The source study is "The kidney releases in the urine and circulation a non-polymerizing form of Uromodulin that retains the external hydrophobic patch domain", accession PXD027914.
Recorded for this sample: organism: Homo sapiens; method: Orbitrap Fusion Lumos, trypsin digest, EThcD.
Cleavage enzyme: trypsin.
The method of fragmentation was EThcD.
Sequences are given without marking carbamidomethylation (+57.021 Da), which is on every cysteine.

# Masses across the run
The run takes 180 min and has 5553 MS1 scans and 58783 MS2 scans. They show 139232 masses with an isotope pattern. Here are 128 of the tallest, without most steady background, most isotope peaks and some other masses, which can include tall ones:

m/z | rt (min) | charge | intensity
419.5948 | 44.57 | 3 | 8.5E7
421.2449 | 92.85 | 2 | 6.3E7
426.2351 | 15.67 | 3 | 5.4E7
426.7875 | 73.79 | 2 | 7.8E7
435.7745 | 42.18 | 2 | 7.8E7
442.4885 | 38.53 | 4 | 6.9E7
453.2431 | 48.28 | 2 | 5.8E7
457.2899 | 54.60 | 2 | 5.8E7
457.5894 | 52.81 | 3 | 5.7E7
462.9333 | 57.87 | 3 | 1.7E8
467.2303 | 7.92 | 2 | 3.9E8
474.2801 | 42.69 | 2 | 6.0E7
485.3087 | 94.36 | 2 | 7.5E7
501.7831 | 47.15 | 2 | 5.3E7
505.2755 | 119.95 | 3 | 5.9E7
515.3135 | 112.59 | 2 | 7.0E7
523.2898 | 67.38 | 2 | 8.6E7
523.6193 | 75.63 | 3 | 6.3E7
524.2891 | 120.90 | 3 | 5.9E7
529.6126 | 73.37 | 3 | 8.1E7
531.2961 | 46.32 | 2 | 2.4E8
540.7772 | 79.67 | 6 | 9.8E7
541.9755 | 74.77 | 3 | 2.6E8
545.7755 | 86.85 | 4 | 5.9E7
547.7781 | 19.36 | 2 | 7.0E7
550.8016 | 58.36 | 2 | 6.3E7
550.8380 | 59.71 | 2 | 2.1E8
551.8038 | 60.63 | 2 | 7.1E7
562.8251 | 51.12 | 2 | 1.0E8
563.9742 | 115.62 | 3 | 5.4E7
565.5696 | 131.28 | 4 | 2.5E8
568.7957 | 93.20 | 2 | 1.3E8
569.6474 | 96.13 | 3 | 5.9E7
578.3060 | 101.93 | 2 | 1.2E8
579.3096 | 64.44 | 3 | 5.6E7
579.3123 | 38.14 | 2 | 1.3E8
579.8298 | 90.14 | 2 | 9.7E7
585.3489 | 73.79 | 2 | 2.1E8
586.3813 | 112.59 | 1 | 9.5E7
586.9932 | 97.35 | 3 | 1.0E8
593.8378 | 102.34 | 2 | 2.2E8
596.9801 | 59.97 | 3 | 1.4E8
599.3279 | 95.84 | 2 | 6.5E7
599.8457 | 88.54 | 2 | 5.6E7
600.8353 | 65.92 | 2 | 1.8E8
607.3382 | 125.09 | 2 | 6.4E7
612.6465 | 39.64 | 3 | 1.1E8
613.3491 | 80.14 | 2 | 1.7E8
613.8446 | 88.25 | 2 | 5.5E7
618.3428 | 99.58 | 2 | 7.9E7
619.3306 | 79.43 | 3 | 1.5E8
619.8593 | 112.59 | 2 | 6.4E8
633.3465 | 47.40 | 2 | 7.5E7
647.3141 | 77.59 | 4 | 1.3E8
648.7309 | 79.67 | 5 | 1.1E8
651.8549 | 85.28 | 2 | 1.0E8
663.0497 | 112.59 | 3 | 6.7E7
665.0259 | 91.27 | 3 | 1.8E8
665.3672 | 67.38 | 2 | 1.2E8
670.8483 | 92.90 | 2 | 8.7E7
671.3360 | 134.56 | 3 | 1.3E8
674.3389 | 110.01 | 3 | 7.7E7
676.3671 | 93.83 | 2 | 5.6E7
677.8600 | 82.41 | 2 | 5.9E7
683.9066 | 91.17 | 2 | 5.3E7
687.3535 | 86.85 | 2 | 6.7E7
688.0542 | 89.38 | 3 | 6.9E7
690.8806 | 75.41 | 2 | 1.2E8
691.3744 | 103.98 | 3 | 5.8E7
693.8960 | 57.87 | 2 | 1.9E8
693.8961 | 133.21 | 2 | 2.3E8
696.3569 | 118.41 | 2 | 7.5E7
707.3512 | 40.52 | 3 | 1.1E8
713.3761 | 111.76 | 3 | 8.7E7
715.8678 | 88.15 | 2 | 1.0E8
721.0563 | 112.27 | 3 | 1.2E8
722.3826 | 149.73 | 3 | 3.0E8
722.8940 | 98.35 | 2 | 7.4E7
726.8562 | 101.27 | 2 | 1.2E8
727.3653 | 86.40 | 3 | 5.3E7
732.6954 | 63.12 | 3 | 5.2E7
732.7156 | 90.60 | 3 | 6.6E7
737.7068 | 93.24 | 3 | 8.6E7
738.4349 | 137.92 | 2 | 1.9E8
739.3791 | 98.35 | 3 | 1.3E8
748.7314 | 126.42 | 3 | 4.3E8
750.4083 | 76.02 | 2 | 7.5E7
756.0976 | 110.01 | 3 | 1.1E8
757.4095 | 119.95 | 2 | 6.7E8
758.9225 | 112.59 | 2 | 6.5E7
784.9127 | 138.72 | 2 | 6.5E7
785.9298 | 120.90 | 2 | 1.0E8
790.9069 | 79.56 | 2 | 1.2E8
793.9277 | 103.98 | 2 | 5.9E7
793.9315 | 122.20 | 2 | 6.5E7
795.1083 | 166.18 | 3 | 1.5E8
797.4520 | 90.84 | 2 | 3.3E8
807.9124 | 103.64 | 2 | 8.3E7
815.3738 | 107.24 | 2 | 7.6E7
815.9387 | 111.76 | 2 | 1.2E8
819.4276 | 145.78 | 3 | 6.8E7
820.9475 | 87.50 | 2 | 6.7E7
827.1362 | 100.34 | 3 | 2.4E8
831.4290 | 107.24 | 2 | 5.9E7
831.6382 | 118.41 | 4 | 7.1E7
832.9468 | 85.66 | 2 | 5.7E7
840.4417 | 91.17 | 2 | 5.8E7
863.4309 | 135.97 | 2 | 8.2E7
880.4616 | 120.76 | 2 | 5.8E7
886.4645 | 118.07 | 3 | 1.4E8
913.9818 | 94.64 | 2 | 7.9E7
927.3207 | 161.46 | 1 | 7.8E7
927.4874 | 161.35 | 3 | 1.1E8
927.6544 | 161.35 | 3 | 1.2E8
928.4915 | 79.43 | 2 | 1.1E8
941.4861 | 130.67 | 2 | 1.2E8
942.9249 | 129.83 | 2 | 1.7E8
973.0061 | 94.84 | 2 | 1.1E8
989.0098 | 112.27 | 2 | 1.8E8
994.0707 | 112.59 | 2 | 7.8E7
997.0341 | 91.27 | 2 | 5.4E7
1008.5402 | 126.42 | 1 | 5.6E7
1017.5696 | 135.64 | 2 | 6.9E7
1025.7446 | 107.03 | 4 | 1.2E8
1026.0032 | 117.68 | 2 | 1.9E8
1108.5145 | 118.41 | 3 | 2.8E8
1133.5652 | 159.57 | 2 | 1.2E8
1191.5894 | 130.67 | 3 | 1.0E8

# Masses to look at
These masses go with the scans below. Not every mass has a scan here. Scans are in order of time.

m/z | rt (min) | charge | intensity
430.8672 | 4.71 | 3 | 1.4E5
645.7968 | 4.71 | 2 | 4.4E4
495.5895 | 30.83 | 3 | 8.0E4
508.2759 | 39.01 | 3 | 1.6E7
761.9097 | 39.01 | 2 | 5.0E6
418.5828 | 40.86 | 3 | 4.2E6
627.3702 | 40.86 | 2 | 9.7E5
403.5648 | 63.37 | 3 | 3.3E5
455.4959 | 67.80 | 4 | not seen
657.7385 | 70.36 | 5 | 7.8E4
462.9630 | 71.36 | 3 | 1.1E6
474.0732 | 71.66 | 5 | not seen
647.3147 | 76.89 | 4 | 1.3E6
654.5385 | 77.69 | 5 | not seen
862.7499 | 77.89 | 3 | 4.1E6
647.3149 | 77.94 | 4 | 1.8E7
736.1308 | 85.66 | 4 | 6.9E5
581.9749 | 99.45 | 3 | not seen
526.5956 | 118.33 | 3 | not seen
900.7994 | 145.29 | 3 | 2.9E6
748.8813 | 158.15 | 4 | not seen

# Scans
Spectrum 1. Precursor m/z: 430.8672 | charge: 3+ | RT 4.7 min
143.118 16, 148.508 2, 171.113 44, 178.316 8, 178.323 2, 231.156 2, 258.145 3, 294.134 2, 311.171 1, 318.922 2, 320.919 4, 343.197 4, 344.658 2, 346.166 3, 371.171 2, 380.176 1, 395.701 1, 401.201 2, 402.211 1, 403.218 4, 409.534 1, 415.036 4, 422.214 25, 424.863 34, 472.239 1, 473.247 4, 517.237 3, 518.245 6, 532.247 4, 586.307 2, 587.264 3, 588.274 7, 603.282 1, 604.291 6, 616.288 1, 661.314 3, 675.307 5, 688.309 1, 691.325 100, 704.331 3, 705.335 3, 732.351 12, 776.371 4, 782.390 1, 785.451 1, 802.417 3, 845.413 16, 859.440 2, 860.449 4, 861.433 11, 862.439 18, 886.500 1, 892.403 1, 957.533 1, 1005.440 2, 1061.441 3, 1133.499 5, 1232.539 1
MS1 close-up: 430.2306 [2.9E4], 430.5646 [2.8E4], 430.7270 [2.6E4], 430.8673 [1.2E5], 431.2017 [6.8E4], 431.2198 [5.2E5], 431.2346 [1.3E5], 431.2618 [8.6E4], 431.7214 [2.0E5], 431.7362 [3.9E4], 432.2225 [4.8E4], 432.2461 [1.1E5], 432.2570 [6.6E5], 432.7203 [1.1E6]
What each peak is: 231.156 -> c2; 294.134 -> b5(2+); 344.658 -> b6(2+); 371.171 -> b7-18(2+); 380.176 -> b7(2+); 401.201 -> z3; 402.211 -> z3+1; 409.534 -> precursor-64(3+); 422.214 -> b4-18; 424.863 -> precursor-18(3+); 517.237 -> z4+1; 532.247 -> y4; 587.264 -> b5; 588.274 -> z5+1; 603.282 -> y5; 604.291 -> c5; 688.309 -> b6; 704.331 -> y6; 705.335 -> c6; 776.371 -> c7; 1005.440 -> c9; 1061.441 -> z9; 1133.499 -> c10
Potential peptides: {"RGEPM[Oxidation]TADNQR": "99%"}

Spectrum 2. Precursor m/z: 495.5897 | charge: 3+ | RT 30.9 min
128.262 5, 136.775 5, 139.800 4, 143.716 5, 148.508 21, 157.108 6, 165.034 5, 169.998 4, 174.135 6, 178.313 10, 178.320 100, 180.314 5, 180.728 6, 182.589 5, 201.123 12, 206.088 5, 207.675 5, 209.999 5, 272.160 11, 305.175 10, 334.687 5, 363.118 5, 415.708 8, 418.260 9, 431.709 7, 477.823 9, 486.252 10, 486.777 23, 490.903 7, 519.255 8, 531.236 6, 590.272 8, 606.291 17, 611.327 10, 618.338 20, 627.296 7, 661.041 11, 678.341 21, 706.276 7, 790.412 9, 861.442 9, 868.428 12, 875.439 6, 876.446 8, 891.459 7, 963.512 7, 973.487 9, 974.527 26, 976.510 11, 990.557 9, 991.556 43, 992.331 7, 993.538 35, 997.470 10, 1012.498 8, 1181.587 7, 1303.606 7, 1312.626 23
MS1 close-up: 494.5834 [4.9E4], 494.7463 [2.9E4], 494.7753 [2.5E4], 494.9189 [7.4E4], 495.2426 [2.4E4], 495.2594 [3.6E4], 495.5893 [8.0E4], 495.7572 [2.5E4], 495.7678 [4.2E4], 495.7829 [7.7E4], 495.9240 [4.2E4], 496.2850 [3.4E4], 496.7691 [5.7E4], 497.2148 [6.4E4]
What each peak is: 174.135 -> c1; 305.175 -> c2; 418.260 -> c3; 611.327 -> z5; 618.338 -> c5; 678.341 -> c12(2+); 868.428 -> z8; 875.439 -> c8; 997.470 -> z9; 1012.498 -> c9; 1181.587 -> z11; 1312.626 -> z12
Potential peptides: {"RMLAEAADHLTEK": "99%"}

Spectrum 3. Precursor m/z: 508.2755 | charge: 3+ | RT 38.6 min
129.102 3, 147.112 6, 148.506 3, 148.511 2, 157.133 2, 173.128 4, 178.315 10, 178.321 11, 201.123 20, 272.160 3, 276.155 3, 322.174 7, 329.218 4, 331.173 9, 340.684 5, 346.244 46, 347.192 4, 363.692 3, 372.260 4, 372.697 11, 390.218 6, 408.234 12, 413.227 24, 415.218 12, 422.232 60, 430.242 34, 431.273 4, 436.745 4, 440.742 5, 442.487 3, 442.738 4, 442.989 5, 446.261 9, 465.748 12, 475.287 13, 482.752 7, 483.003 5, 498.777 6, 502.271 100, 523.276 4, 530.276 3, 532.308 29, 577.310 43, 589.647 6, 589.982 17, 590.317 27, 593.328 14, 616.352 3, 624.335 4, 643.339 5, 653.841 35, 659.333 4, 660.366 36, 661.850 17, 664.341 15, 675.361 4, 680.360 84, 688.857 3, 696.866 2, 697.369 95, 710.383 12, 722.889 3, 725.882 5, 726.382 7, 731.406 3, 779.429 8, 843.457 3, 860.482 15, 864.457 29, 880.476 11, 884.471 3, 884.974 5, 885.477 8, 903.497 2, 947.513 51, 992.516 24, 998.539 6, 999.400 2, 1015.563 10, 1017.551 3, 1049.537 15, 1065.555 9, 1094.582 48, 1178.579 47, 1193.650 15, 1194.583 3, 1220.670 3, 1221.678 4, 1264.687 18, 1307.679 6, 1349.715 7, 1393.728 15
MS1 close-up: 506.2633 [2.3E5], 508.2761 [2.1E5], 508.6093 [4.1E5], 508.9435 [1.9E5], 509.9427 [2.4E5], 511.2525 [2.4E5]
What each peak is: 129.102 -> y1-18; 147.112 -> y1; 173.128 -> a2; 201.123 -> b2; 276.155 -> y2; 322.174 -> b6(2+); 329.218 -> b3; 331.173 -> z3; 340.684 -> y6(2+); 346.244 -> c3; 347.192 -> y3; 363.692 -> b7-18(2+); 372.697 -> b7(2+); 390.218 -> y7(2+); 413.227 -> b8-18(2+); 422.232 -> b8(2+); 430.242 -> z4; 440.742 -> y8(2+); 446.261 -> y4; 465.748 -> b9(2+); 475.287 -> c4; 502.271 -> precursor-18(3+); 530.276 -> b10-18(2+); 532.308 -> c5; 577.310 -> z5; 593.328 -> y5; 624.335 -> b12(2+); 643.339 -> b6; 653.841 -> z12(2+); 660.366 -> c6; 661.850 -> y12(2+); 664.341 -> z6; 680.360 -> y6; 688.857 -> b13(2+); 697.369 -> c13(2+); 710.383 -> z13(2+); 726.382 -> b7-18; 779.429 -> y7; 843.457 -> b8; 860.482 -> c8; 864.457 -> z8; 880.476 -> y8; 947.513 -> c9; 992.516 -> z9; 1049.537 -> z10; 1065.555 -> y10; 1094.582 -> c10; 1178.579 -> z11; 1193.650 -> c11; 1264.687 -> c12; 1307.679 -> z12+1; 1393.728 -> c13
Potential peptides: {"SLKEGQTVSFVAEK": "99%"}

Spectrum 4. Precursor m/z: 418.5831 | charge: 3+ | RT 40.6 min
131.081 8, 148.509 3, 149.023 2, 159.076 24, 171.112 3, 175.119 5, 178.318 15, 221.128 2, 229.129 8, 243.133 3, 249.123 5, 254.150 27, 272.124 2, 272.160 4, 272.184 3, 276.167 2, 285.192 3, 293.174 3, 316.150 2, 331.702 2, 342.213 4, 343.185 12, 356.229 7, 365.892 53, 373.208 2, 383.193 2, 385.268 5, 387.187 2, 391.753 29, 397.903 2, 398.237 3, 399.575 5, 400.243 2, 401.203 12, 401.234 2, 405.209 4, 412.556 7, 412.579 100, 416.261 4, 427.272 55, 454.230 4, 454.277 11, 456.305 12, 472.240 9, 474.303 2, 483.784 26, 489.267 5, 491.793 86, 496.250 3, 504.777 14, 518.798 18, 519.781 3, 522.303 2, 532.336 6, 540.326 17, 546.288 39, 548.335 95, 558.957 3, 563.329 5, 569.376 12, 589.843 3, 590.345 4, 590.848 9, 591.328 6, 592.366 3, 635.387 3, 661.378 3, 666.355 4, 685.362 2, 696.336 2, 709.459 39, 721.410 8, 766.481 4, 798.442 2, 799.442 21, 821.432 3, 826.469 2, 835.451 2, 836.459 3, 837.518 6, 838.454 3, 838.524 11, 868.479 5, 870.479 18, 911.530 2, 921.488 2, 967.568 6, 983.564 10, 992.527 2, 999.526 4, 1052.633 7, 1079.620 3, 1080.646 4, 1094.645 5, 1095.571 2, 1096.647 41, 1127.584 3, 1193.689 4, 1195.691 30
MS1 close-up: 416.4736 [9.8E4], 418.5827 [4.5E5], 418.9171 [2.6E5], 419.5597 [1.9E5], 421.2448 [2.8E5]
What each peak is: 131.081 -> a2; 159.076 -> b2; 175.119 -> y1; 243.133 -> int LE; 254.150 -> b3-18; 272.160 -> b3; 272.184 -> z2; 285.192 -> y5(2+); 343.185 -> b7(2+); 365.892 -> y10(3+); 373.208 -> a4; 383.193 -> b4-18; 385.268 -> z3; 391.753 -> y7(2+); 399.575 -> y11(3+); 401.203 -> b4; 412.579 -> precursor-18(3+); 427.272 -> y8(2+); 454.230 -> b5-18; 456.305 -> z4; 472.240 -> b5; 483.784 -> z9(2+); 489.267 -> c5; 491.793 -> y9(2+); 540.326 -> z10(2+); 546.288 -> c6; 548.335 -> y10(2+); 569.376 -> y5; 590.345 -> y11-17(2+); 590.848 -> z11(2+); 685.362 -> b7; 709.459 -> z6; 766.481 -> z7; 799.442 -> c8; 837.518 -> z8; 838.524 -> z8+1; 870.479 -> c9; 967.568 -> z9+1; 983.564 -> c10; 1079.620 -> b11; 1080.646 -> z10+1; 1096.647 -> c11
Potential peptides: {"GTLEAGRPAILR": "99%"}

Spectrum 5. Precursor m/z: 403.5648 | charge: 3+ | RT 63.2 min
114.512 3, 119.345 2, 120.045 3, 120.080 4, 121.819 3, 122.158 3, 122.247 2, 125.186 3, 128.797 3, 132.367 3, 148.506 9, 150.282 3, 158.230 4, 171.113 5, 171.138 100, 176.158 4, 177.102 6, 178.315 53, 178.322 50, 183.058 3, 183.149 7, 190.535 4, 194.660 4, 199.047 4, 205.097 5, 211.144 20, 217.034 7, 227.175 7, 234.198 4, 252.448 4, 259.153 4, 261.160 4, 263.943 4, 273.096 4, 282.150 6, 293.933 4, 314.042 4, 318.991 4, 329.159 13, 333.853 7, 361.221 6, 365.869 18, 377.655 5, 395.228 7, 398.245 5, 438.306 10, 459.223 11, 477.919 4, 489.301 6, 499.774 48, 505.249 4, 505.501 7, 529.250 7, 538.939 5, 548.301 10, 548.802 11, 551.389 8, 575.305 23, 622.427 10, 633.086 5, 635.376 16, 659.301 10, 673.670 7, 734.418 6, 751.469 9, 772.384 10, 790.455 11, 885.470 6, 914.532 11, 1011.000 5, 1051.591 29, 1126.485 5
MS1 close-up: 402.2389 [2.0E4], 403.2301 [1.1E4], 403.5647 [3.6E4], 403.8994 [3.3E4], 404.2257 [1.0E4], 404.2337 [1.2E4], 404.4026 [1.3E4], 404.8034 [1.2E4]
What each peak is: 183.149 -> a2; 211.144 -> b2; 329.159 -> y5-18(2+); 365.869 -> y9(3+); 438.306 -> c4; 459.223 -> z3; 499.774 -> y8(2+); 548.301 -> y9(2+); 548.802 -> y9(2+)+i; 551.389 -> c5; 622.427 -> c6; 659.301 -> z5; 751.469 -> c7; 772.384 -> z6; 885.470 -> z7; 914.532 -> c8; 1051.591 -> c9
Potential peptides: {"LPPLLAEYHR": "99%"}

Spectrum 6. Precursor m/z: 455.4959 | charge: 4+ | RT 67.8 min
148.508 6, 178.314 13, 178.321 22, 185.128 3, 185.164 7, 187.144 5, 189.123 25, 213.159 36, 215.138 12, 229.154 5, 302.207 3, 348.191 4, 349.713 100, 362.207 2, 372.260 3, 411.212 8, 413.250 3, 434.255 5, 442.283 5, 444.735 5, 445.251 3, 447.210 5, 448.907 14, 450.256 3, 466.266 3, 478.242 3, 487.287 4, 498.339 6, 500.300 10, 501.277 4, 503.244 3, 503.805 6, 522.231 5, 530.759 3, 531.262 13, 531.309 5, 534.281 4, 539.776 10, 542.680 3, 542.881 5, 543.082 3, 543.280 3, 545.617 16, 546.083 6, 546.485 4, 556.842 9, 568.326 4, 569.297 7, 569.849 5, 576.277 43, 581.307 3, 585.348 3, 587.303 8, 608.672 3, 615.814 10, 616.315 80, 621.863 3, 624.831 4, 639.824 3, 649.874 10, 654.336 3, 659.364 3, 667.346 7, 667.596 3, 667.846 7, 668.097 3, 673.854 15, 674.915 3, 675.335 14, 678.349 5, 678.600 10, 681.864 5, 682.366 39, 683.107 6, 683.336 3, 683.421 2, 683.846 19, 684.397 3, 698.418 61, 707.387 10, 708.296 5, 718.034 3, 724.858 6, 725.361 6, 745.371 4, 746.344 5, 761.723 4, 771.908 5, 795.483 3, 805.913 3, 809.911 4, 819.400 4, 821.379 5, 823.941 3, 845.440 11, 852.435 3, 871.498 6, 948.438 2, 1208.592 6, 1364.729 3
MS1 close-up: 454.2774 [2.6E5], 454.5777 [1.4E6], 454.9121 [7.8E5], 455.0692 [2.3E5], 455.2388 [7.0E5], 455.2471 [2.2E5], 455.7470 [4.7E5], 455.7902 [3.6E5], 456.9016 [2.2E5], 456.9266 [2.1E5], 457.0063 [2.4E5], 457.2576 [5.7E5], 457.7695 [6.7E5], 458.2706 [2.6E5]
What each peak is: 185.128 -> b2; 372.260 -> c4; 487.287 -> c5; 500.300 -> c9(2+); 522.231 -> z4; 545.617 -> y14(3+); 556.842 -> c10(2+); 569.297 -> y15(3+); 649.874 -> c12(2+); 667.346 -> z11(2+); 667.846 -> z11(2+)+i; 707.387 -> c13(2+); 708.296 -> z6; 724.858 -> z12(2+); 725.361 -> z12(2+)+i; 771.908 -> c14(2+); 809.911 -> z14(2+); 821.379 -> z7; 845.440 -> c15(2+); 871.498 -> c8
Potential peptides: {"LAIGDRVEKLEGDEFK": "90%"}

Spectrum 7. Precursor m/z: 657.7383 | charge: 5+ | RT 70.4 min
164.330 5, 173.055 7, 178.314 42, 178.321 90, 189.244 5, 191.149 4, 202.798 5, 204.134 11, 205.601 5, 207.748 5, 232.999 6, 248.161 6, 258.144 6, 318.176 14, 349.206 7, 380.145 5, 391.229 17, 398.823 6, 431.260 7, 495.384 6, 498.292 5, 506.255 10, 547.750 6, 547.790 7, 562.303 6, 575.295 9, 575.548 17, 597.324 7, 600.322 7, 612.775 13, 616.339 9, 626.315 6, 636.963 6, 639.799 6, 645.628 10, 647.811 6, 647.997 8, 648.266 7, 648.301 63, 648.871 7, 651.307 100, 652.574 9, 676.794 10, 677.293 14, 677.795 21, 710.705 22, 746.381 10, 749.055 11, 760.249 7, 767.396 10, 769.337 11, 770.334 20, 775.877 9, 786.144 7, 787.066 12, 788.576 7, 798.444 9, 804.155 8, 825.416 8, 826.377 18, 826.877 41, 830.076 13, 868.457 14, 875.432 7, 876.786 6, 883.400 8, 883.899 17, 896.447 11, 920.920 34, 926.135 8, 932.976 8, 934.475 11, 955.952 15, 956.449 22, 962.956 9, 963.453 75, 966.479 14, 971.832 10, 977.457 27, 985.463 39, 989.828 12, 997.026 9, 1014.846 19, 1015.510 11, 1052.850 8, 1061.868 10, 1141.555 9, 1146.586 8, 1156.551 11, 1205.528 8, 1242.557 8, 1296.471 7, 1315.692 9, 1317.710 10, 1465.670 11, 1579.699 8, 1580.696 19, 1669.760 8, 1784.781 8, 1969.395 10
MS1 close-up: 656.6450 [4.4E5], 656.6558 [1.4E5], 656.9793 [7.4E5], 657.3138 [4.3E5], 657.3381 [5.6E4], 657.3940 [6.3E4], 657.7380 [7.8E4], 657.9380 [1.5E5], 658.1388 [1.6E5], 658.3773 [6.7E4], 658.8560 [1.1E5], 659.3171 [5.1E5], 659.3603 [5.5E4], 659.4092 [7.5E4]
What each peak is: 547.790 -> c10(2+); 597.324 -> c11(2+); 710.705 -> c19(3+); 775.877 -> z13(2+); 787.066 -> c21(3+); 798.444 -> z7; 825.416 -> z14(2+); 830.076 -> c22(3+); 868.457 -> c16(2+); 932.976 -> c17(2+); 989.828 -> z26(3+); 997.026 -> c18(2+); 1156.551 -> z10
Potential peptides: {"SLTAHHAM[Oxidation]LVVQVTDVEKHNDEIPTIENK": "90%"}

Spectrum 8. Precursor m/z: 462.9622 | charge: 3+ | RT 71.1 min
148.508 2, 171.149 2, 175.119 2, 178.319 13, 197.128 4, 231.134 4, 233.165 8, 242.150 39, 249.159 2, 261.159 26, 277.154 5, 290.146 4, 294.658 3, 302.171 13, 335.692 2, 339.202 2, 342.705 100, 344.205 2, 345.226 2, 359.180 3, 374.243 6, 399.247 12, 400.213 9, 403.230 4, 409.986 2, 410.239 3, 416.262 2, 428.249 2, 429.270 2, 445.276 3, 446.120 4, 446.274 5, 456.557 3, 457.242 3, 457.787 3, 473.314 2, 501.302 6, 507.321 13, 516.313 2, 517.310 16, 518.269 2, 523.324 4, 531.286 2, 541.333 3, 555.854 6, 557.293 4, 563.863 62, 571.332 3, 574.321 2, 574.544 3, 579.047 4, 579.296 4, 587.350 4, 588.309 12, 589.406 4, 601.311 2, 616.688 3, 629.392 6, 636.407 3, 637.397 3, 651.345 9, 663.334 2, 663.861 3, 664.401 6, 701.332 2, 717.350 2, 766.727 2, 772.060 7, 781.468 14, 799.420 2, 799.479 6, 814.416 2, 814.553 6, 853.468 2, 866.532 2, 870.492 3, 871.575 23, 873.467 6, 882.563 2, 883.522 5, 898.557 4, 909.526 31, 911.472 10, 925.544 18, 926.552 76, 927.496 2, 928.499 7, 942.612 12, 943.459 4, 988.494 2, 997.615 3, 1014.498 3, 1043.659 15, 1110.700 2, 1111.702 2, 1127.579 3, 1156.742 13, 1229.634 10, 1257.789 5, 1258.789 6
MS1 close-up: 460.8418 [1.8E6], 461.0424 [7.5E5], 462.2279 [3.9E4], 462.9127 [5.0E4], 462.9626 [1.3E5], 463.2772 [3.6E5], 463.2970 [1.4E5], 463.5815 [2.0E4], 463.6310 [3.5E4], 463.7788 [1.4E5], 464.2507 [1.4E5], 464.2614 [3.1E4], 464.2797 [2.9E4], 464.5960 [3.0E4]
What each peak is: 231.134 -> y2-17; 233.165 -> a2; 261.159 -> b2; 335.692 -> y7-17(2+); 344.205 -> y7(2+); 345.226 -> z3; 374.243 -> b3; 399.247 -> y8-18(2+); 446.274 -> z4; 457.787 -> y9(2+); 473.314 -> b4; 507.321 -> y10(2+); 517.310 -> z5; 555.854 -> z11(2+); 563.863 -> y11(2+); 589.406 -> c5; 637.397 -> y12(2+); 799.479 -> z8; 814.553 -> c7; 871.575 -> c8; 942.612 -> c9; 997.615 -> z10; 1043.659 -> c10; 1110.700 -> z11; 1111.702 -> z11+1; 1156.742 -> c11; 1257.789 -> c12; 1258.789 -> c12+i
Potential peptides: {"LFIVVKPGATLTK": "75%", "IFIVVKPGATLTK": "25%"}
The I/L forms fit the peaks equally well.
Probably co-isolated: AGLPALLDR (2+, m/z 463.28): 175.119 -> y1; 242.150 -> b3; 290.146 -> y2; 339.202 -> b4; 403.230 -> y3; 410.239 -> b5; 516.313 -> y4; 523.324 -> b6; 587.350 -> y5; 636.407 -> b7

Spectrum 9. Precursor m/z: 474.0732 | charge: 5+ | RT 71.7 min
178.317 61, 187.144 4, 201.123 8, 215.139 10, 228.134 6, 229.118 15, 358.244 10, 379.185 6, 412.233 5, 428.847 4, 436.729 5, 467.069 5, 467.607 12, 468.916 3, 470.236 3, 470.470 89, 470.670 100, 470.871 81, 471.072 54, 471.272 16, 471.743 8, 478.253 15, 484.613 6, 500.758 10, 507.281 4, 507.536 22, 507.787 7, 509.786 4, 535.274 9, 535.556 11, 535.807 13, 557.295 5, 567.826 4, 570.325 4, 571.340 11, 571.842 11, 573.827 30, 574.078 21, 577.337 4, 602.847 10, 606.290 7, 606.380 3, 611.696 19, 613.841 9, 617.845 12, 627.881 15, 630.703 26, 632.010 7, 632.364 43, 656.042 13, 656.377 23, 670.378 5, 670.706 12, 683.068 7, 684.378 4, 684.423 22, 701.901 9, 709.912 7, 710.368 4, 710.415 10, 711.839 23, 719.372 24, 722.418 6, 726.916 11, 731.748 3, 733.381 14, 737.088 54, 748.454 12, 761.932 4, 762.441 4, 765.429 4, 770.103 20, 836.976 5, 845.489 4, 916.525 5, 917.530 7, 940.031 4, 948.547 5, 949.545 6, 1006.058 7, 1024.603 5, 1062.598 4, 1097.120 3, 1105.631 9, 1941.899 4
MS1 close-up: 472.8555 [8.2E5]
What each peak is: 201.123 -> int TV; 228.134 -> b2; 229.118 -> int ID; 358.244 -> c3; 379.185 -> z3; 436.729 -> z8(2+); 470.470 -> precursor-18(5+); 470.670 -> precursor-17(5+); 470.871 -> precursor-17(5+)+i; 471.072 -> precursor-17(5+)+2i; 471.272 -> precursor-17(5+)+3i; 478.253 -> z4; 484.613 -> z13(3+); 500.758 -> z9(2+); 535.274 -> z5; 557.295 -> z10(2+); 571.340 -> c10(2+); 571.842 -> c10(2+)+i; 611.696 -> c16(3+); 613.841 -> z11(2+); 627.881 -> c11(2+); 630.703 -> c17(3+); 632.364 -> z17(3+); 670.378 -> y12(2+); 670.706 -> z18(3+); 684.423 -> c12(2+); 737.088 -> c20(3+); 748.454 -> c13(2+); 761.932 -> z14(2+); 845.489 -> c7; 916.525 -> c8
Potential peptides: {"QVIDKPFAKPLLQTVHGVGYR": "99%"}

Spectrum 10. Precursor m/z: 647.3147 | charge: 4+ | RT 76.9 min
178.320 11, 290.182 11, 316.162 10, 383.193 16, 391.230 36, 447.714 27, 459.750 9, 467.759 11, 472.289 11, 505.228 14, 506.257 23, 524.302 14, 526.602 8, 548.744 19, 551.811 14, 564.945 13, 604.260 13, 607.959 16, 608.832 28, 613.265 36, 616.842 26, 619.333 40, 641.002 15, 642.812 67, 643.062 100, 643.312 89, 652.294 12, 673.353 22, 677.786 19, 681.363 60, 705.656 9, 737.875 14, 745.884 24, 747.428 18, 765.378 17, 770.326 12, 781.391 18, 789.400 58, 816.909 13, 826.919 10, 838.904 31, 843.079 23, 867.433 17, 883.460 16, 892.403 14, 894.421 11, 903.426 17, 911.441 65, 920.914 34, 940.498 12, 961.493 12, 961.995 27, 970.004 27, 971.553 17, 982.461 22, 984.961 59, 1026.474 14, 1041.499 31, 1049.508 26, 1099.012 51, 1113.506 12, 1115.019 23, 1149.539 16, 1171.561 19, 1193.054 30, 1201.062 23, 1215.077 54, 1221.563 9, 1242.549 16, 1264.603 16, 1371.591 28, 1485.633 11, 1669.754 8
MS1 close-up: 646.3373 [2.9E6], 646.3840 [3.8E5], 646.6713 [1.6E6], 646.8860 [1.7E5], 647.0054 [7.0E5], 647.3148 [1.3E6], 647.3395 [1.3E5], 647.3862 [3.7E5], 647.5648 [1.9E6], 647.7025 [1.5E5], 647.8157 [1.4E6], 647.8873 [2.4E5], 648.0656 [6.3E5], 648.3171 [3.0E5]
What each peak is: 290.182 -> c3; 383.193 -> b7(2+); 391.230 -> c4; 447.714 -> b8(2+); 459.750 -> z8(2+); 467.759 -> y8(2+); 472.289 -> y4; 505.228 -> b9(2+); 506.257 -> c5; 524.302 -> y9(2+); 526.602 -> y14(3+); 548.744 -> b10(2+); 551.811 -> z10(2+); 564.945 -> y15(3+); 604.260 -> b11-18(2+); 607.959 -> y16(3+); 608.832 -> z11(2+); 613.265 -> b11(2+); 616.842 -> y11(2+); 619.333 -> z5; 642.812 -> precursor-18(4+); 643.062 -> precursor-17(4+); 643.312 -> precursor-17(4+)+i; 652.294 -> b6; 673.353 -> z12(2+); 677.786 -> b12(2+); 681.363 -> y12(2+); 705.656 -> b19(3+); 737.875 -> z13(2+); 745.884 -> y13(2+); 747.428 -> z6; 765.378 -> b7; 770.326 -> b14(2+); 781.391 -> z14(2+); 789.400 -> y14(2+); 838.904 -> z15(2+); 892.403 -> c16(2+); 894.421 -> b8; 903.426 -> z16(2+); 911.441 -> c8; 920.914 -> c17(2+); 984.961 -> c18(2+); 1026.474 -> c9; 1041.499 -> z18(2+); 1049.508 -> y18(2+); 1099.012 -> z19(2+); 1113.506 -> c10; 1115.019 -> c20(2+); 1149.539 -> z20(2+); 1171.561 -> c21(2+); 1193.054 -> z21(2+); 1201.062 -> y21(2+); 1215.077 -> c22(2+); 1221.563 -> z22(2+); 1242.549 -> c11; 1371.591 -> c12; 1485.633 -> c13; 1669.754 -> c15
Potential peptides: {"KGSTDYIEDSEENALNGKYPLSR": "99%"}

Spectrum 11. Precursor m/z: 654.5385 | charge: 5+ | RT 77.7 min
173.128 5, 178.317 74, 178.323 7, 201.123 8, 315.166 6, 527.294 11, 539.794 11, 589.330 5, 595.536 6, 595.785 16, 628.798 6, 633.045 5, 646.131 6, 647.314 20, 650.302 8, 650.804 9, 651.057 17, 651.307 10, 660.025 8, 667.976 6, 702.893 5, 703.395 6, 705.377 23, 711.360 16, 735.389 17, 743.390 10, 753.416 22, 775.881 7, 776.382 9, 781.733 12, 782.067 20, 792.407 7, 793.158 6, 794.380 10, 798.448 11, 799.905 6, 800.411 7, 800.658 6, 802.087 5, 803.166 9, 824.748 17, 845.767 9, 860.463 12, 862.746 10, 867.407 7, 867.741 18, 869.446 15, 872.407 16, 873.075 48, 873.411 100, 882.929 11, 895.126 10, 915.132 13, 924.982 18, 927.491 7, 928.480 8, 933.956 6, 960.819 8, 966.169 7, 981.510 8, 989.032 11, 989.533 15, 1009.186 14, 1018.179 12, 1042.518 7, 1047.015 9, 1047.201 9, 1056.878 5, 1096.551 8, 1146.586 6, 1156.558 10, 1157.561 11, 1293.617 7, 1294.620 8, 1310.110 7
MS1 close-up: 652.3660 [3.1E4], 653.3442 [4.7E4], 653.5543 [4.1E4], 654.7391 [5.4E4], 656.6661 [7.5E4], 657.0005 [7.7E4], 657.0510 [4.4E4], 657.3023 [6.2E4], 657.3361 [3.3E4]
Against scan 7, the neutral mass is about 16.00 Da lighter. Shared peaks include scan 7's z7, z10 and z13(2+). Shifted by that mass, divided by the ion's charge: that scan's c10(2+) to 539.794, c11(2+) to 589.330, c16(2+) to 860.463, c17(2+) to 924.982, c18(2+) to 989.032.
What each peak is: 173.128 -> a2; 201.123 -> b2; 527.294 -> c5; 539.794 -> c10(2+); 589.330 -> c11(2+); 702.893 -> c13(2+); 703.395 -> c13(2+)+i; 705.377 -> c19(3+); 711.360 -> z12(2+); 735.389 -> c7; 743.390 -> c20(3+); 753.416 -> c14(2+); 775.881 -> z13(2+); 776.382 -> z13(2+)+i; 781.733 -> c21(3+); 782.067 -> c21(3+)+i; 798.448 -> z7; 802.087 -> z21(3+); 824.748 -> c22(3+); 845.767 -> z22(3+); 860.463 -> c16(2+); 869.446 -> z23(3+); 882.929 -> z15(2+); 915.132 -> z24(3+); 924.982 -> c17(2+); 927.491 -> z8; 928.480 -> c25(3+); 960.819 -> z25(3+); 989.032 -> c18(2+); 989.533 -> c18(2+)+i; 1009.186 -> c27(3+); 1018.179 -> z27(3+); 1042.518 -> z9; 1047.015 -> z18(2+); 1047.201 -> c28(3+); 1096.551 -> z19(2+); 1156.558 -> z10; 1157.561 -> z10+1; 1293.617 -> z11; 1294.620 -> z11+1
Potential peptides: {"SLTAHHAMLVVQVTDVEKHNDEIPTIENK": "99%"}

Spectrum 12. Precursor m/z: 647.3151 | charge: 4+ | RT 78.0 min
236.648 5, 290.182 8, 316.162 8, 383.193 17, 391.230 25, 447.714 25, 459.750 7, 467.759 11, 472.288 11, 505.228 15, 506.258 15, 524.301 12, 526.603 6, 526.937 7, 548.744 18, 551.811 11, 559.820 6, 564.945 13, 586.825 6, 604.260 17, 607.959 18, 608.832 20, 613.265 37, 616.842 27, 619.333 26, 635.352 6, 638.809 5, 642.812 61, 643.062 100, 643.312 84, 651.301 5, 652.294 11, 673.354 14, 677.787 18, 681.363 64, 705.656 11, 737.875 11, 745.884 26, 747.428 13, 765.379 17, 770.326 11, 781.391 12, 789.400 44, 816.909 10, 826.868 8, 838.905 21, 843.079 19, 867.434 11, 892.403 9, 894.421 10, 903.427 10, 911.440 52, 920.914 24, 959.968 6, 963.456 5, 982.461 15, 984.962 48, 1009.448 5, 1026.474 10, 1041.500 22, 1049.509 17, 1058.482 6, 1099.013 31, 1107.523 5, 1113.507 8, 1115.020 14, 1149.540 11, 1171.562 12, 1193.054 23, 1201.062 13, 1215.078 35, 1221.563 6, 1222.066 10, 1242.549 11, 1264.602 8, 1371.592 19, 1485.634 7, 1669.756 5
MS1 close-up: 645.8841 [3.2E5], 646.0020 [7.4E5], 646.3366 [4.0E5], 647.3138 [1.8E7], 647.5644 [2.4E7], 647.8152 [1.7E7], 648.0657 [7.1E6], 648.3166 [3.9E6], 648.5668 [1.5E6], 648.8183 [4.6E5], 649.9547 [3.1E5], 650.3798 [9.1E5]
The same precursor as scan 10. The peaks in common include that scan's z14(2+), z15(2+), z16(2+), z18(2+), z19(2+), z20(2+), z21(2+) and z22(2+).
What each peak is: 236.648 -> y4(2+); 290.182 -> c3; 383.193 -> b7(2+); 391.230 -> c4; 447.714 -> b8(2+); 459.750 -> z8(2+); 467.759 -> y8(2+); 472.288 -> y4; 505.228 -> b9(2+); 506.258 -> c5; 524.301 -> y9(2+); 526.603 -> y14(3+); 526.937 -> y14(3+)+i; 548.744 -> b10(2+); 551.811 -> z10(2+); 559.820 -> y10(2+); 564.945 -> y15(3+); 604.260 -> b11-18(2+); 607.959 -> y16(3+); 608.832 -> z11(2+); 613.265 -> b11(2+); 616.842 -> y11(2+); 619.333 -> z5; 635.352 -> y5; 642.812 -> precursor-18(4+); 643.062 -> precursor-17(4+); 643.312 -> precursor-17(4+)+i; 651.301 -> b18(3+); 652.294 -> b6; 673.354 -> z12(2+); 677.787 -> b12(2+); 681.363 -> y12(2+); 705.656 -> b19(3+); 737.875 -> z13(2+); 745.884 -> y13(2+); 747.428 -> z6; 765.379 -> b7; 770.326 -> b14(2+); 781.391 -> z14(2+); 789.400 -> y14(2+); 826.868 -> b15(2+); 838.905 -> z15(2+); 892.403 -> c16(2+); 894.421 -> b8; 903.427 -> z16(2+); 911.440 -> c8; 920.914 -> c17(2+); 959.968 -> z17(2+); 984.962 -> c18(2+); 1009.448 -> b9; 1026.474 -> c9; 1041.500 -> z18(2+); 1049.509 -> y18(2+); 1099.013 -> z19(2+); 1113.507 -> c10; 1115.020 -> c20(2+); 1149.540 -> z20(2+); 1171.562 -> c21(2+); 1193.054 -> z21(2+); 1201.062 -> y21(2+); 1215.078 -> c22(2+); 1221.563 -> z22(2+); 1222.066 -> z22(2+)+i; 1242.549 -> c11; 1371.592 -> c12; 1485.634 -> c13; 1669.756 -> c15
Potential peptides: {"KGSTDYIEDSEENALNGKYPLSR": "99%"}

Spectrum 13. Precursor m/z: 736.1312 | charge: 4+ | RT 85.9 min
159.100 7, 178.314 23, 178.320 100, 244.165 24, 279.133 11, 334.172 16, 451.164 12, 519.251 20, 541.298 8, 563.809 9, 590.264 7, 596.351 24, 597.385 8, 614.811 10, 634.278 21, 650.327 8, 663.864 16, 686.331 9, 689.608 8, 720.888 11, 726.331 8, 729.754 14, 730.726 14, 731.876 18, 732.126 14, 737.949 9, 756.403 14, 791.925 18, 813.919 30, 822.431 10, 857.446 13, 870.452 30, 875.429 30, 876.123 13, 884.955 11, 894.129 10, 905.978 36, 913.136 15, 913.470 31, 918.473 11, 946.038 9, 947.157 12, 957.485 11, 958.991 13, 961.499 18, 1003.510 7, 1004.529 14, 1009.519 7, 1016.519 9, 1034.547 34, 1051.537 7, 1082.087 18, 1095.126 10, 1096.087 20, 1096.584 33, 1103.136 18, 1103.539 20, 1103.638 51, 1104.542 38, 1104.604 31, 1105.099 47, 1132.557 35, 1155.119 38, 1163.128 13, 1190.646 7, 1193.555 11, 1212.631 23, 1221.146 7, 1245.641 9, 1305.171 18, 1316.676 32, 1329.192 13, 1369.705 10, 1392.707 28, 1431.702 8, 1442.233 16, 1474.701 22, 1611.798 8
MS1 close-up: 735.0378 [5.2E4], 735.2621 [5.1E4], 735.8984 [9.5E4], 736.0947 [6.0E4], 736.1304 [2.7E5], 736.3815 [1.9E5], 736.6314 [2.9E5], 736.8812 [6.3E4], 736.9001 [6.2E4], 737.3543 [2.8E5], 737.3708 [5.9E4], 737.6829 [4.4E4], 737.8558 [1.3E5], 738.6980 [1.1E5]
What each peak is: 159.100 -> z1; 334.172 -> c3; 519.251 -> c5; 541.298 -> z4; 563.809 -> z10(2+); 614.811 -> b11(2+); 634.278 -> c6; 650.327 -> b12(2+); 663.864 -> z12(2+); 720.888 -> z13(2+); 731.876 -> precursor-17(4+); 732.126 -> precursor-17(4+)+i; 756.403 -> z14(2+); 813.919 -> z15(2+); 870.452 -> z24(3+); 905.978 -> z17(2+); 913.136 -> z25(3+); 913.470 -> z25(3+)+i; 918.473 -> y25(3+); 1003.510 -> c9; 1034.547 -> z19(2+); 1051.537 -> c20(2+); 1132.557 -> c10; 1155.119 -> z21(2+); 1163.128 -> y21(2+); 1212.631 -> z22(2+); 1245.641 -> c11; 1305.171 -> z24(2+); 1316.676 -> c12; 1392.707 -> c26(2+); 1431.702 -> c13
Potential peptides: {"STQQGDLQKELADANSLTIAAQTRPER": "99%"}

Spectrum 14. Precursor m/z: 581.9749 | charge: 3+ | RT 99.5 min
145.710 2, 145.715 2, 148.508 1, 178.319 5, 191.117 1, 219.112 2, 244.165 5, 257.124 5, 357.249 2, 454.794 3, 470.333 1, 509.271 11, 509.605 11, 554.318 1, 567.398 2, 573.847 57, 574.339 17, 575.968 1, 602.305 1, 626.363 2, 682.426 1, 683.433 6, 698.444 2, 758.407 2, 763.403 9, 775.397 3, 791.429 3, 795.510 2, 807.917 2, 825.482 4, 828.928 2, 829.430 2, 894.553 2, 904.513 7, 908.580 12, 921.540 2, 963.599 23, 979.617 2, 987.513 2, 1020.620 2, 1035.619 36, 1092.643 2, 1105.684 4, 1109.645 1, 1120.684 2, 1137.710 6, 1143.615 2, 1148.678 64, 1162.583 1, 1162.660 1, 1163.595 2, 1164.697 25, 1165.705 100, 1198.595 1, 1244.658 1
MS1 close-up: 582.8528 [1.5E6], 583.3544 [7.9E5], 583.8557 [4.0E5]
What each peak is: 191.117 -> a2; 219.112 -> b2; 509.271 -> y13(3+); 509.605 -> y13(3+)+i; 575.968 -> precursor-18(3+); 602.305 -> z5; 758.407 -> b7; 763.403 -> y13(2+); 807.917 -> c14(2+); 828.928 -> z14(2+); 829.430 -> z14(2+)+i; 987.513 -> c9; 1143.615 -> c10; 1198.595 -> z10; 1244.658 -> c11
Potential peptides: {"AFPTIDIPDRTWPSK": "65%", "AFPTIDLPDRTWPSK": "20%"}
The I/L forms fit the peaks equally well.
Probably co-isolated: QGAPLDIILPK (2+, m/z 582.85): 244.165 -> y2; 257.124 -> b3; 357.249 -> y3; 470.333 -> y4; 698.444 -> y6; 908.580 -> y8; 921.540 -> b9; 979.617 -> y9

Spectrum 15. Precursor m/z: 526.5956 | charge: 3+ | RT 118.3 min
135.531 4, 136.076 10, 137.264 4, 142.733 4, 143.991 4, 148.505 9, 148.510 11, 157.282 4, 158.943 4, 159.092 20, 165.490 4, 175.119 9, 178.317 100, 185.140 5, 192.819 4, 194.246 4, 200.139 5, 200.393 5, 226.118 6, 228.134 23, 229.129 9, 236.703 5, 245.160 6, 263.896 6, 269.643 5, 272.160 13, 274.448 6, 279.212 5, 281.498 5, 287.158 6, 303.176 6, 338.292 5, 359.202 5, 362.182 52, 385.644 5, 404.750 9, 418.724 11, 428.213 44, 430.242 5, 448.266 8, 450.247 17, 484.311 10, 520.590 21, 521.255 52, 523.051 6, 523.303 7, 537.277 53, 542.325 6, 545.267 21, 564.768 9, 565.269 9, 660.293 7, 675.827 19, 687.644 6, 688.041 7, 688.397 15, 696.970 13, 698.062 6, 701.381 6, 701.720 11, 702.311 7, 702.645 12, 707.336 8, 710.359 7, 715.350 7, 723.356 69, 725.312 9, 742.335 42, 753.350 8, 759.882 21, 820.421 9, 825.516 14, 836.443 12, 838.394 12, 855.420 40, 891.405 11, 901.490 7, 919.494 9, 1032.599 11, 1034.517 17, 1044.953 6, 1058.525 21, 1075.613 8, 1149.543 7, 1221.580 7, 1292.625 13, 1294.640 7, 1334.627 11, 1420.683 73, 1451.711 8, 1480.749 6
What each peak is: 159.092 -> immonium W; 175.119 -> y1; 200.139 -> a2; 228.134 -> b2; 245.160 -> c2; 287.158 -> z2; 303.176 -> y2; 359.202 -> c3; 362.182 -> y5(2+); 418.724 -> y6(2+); 430.242 -> c4; 450.247 -> y3; 520.590 -> precursor-18(3+); 521.255 -> z4; 537.277 -> y4; 545.267 -> c5; 660.293 -> c6; 675.827 -> y11(2+); 707.336 -> z5; 723.356 -> y5; 725.312 -> b7-17; 742.335 -> b7; 820.421 -> z6; 836.443 -> y6; 838.394 -> b8-17; 855.420 -> b8; 919.494 -> z7; 1034.517 -> z8; 1058.525 -> c9; 1149.543 -> z9; 1221.580 -> z10+1; 1292.625 -> c11; 1334.627 -> z11; 1420.683 -> c12
Potential peptides: {"NLNADDVLWSFQR": "99%"}

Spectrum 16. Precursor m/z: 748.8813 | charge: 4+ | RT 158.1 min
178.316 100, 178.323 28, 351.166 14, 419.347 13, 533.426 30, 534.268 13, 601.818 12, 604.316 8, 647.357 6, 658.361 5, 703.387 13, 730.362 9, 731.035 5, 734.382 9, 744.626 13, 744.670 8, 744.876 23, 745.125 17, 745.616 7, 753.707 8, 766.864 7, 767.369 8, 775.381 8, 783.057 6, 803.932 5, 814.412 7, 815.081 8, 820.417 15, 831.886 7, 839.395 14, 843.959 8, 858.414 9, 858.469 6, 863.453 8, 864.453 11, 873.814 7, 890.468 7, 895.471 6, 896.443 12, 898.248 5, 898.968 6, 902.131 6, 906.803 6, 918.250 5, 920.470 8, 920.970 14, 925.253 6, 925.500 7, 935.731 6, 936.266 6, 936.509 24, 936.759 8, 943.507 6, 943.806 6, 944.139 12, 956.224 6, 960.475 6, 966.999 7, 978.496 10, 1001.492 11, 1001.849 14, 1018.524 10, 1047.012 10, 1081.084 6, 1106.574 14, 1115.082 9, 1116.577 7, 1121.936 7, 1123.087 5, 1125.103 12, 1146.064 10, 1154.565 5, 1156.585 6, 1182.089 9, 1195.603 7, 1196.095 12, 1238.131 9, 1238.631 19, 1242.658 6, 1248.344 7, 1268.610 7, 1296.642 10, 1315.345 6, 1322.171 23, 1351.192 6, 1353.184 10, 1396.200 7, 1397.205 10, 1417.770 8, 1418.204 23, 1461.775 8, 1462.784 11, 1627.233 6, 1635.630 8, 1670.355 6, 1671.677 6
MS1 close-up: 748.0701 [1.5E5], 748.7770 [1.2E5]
What each peak is: 351.166 -> c3; 534.268 -> y4; 601.818 -> b11(2+); 604.316 -> c5; 647.357 -> y5; 658.361 -> b12(2+); 703.387 -> c6; 734.382 -> y6; 744.626 -> precursor-17(4+); 744.876 -> precursor-17(4+)+i; 745.125 -> precursor-17(4+)+2i; 753.707 -> b20(3+); 766.864 -> z13(2+); 767.369 -> z13(2+)+i; 820.417 -> b22(3+); 839.395 -> y14(2+); 863.453 -> c15(2+); 896.443 -> b24(3+); 902.131 -> c24(3+); 920.470 -> c16(2+); 920.970 -> c16(2+)+i; 943.806 -> z25(3+); 944.139 -> z25(3+)+i; 1001.492 -> z17(2+); 1018.524 -> z9+1; 1106.574 -> c10; 1146.064 -> z20(2+); 1154.565 -> z10; 1182.089 -> c21(2+); 1195.603 -> z21(2+); 1196.095 -> z21(2+)+i; 1238.631 -> c22(2+); 1268.610 -> z11; 1322.171 -> z23(2+); 1418.204 -> c25(2+); 1461.775 -> c13; 1462.784 -> c13+i
Potential peptides: {"FEGRPVAFANLLETYNHDLASLDLMR": "99%"}

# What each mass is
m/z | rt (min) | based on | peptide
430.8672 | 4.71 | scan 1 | RGEPM[Oxidation]TADNQR
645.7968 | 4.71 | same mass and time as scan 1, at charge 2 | RGEPM[Oxidation]TADNQR
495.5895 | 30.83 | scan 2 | RMLAEAADHLTEK
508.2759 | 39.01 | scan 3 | SLKEGQTVSFVAEK
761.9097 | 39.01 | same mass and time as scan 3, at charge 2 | SLKEGQTVSFVAEK
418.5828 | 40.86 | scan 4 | GTLEAGRPAILR
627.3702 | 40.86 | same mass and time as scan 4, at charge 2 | GTLEAGRPAILR
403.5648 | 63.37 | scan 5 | LPPLLAEYHR
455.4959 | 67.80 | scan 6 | LAIGDRVEKLEGDEFK
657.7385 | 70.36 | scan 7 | SLTAHHAM[Oxidation]LVVQVTDVEKHNDEIPTIENK
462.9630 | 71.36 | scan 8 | LFIVVKPGATLTK (I or L uncertain)
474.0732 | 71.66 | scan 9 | QVIDKPFAKPLLQTVHGVGYR
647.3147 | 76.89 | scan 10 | KGSTDYIEDSEENALNGKYPLSR
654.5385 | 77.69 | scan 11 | SLTAHHAMLVVQVTDVEKHNDEIPTIENK
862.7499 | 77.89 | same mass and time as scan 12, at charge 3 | KGSTDYIEDSEENALNGKYPLSR
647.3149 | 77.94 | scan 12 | KGSTDYIEDSEENALNGKYPLSR
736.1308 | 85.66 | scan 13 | STQQGDLQKELADANSLTIAAQTRPER
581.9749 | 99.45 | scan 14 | AFPTIDIPDRTWPSK (I or L uncertain)
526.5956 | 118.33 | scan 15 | NLNADDVLWSFQR
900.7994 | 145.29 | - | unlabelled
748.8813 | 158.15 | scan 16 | FEGRPVAFANLLETYNHDLASLDLMR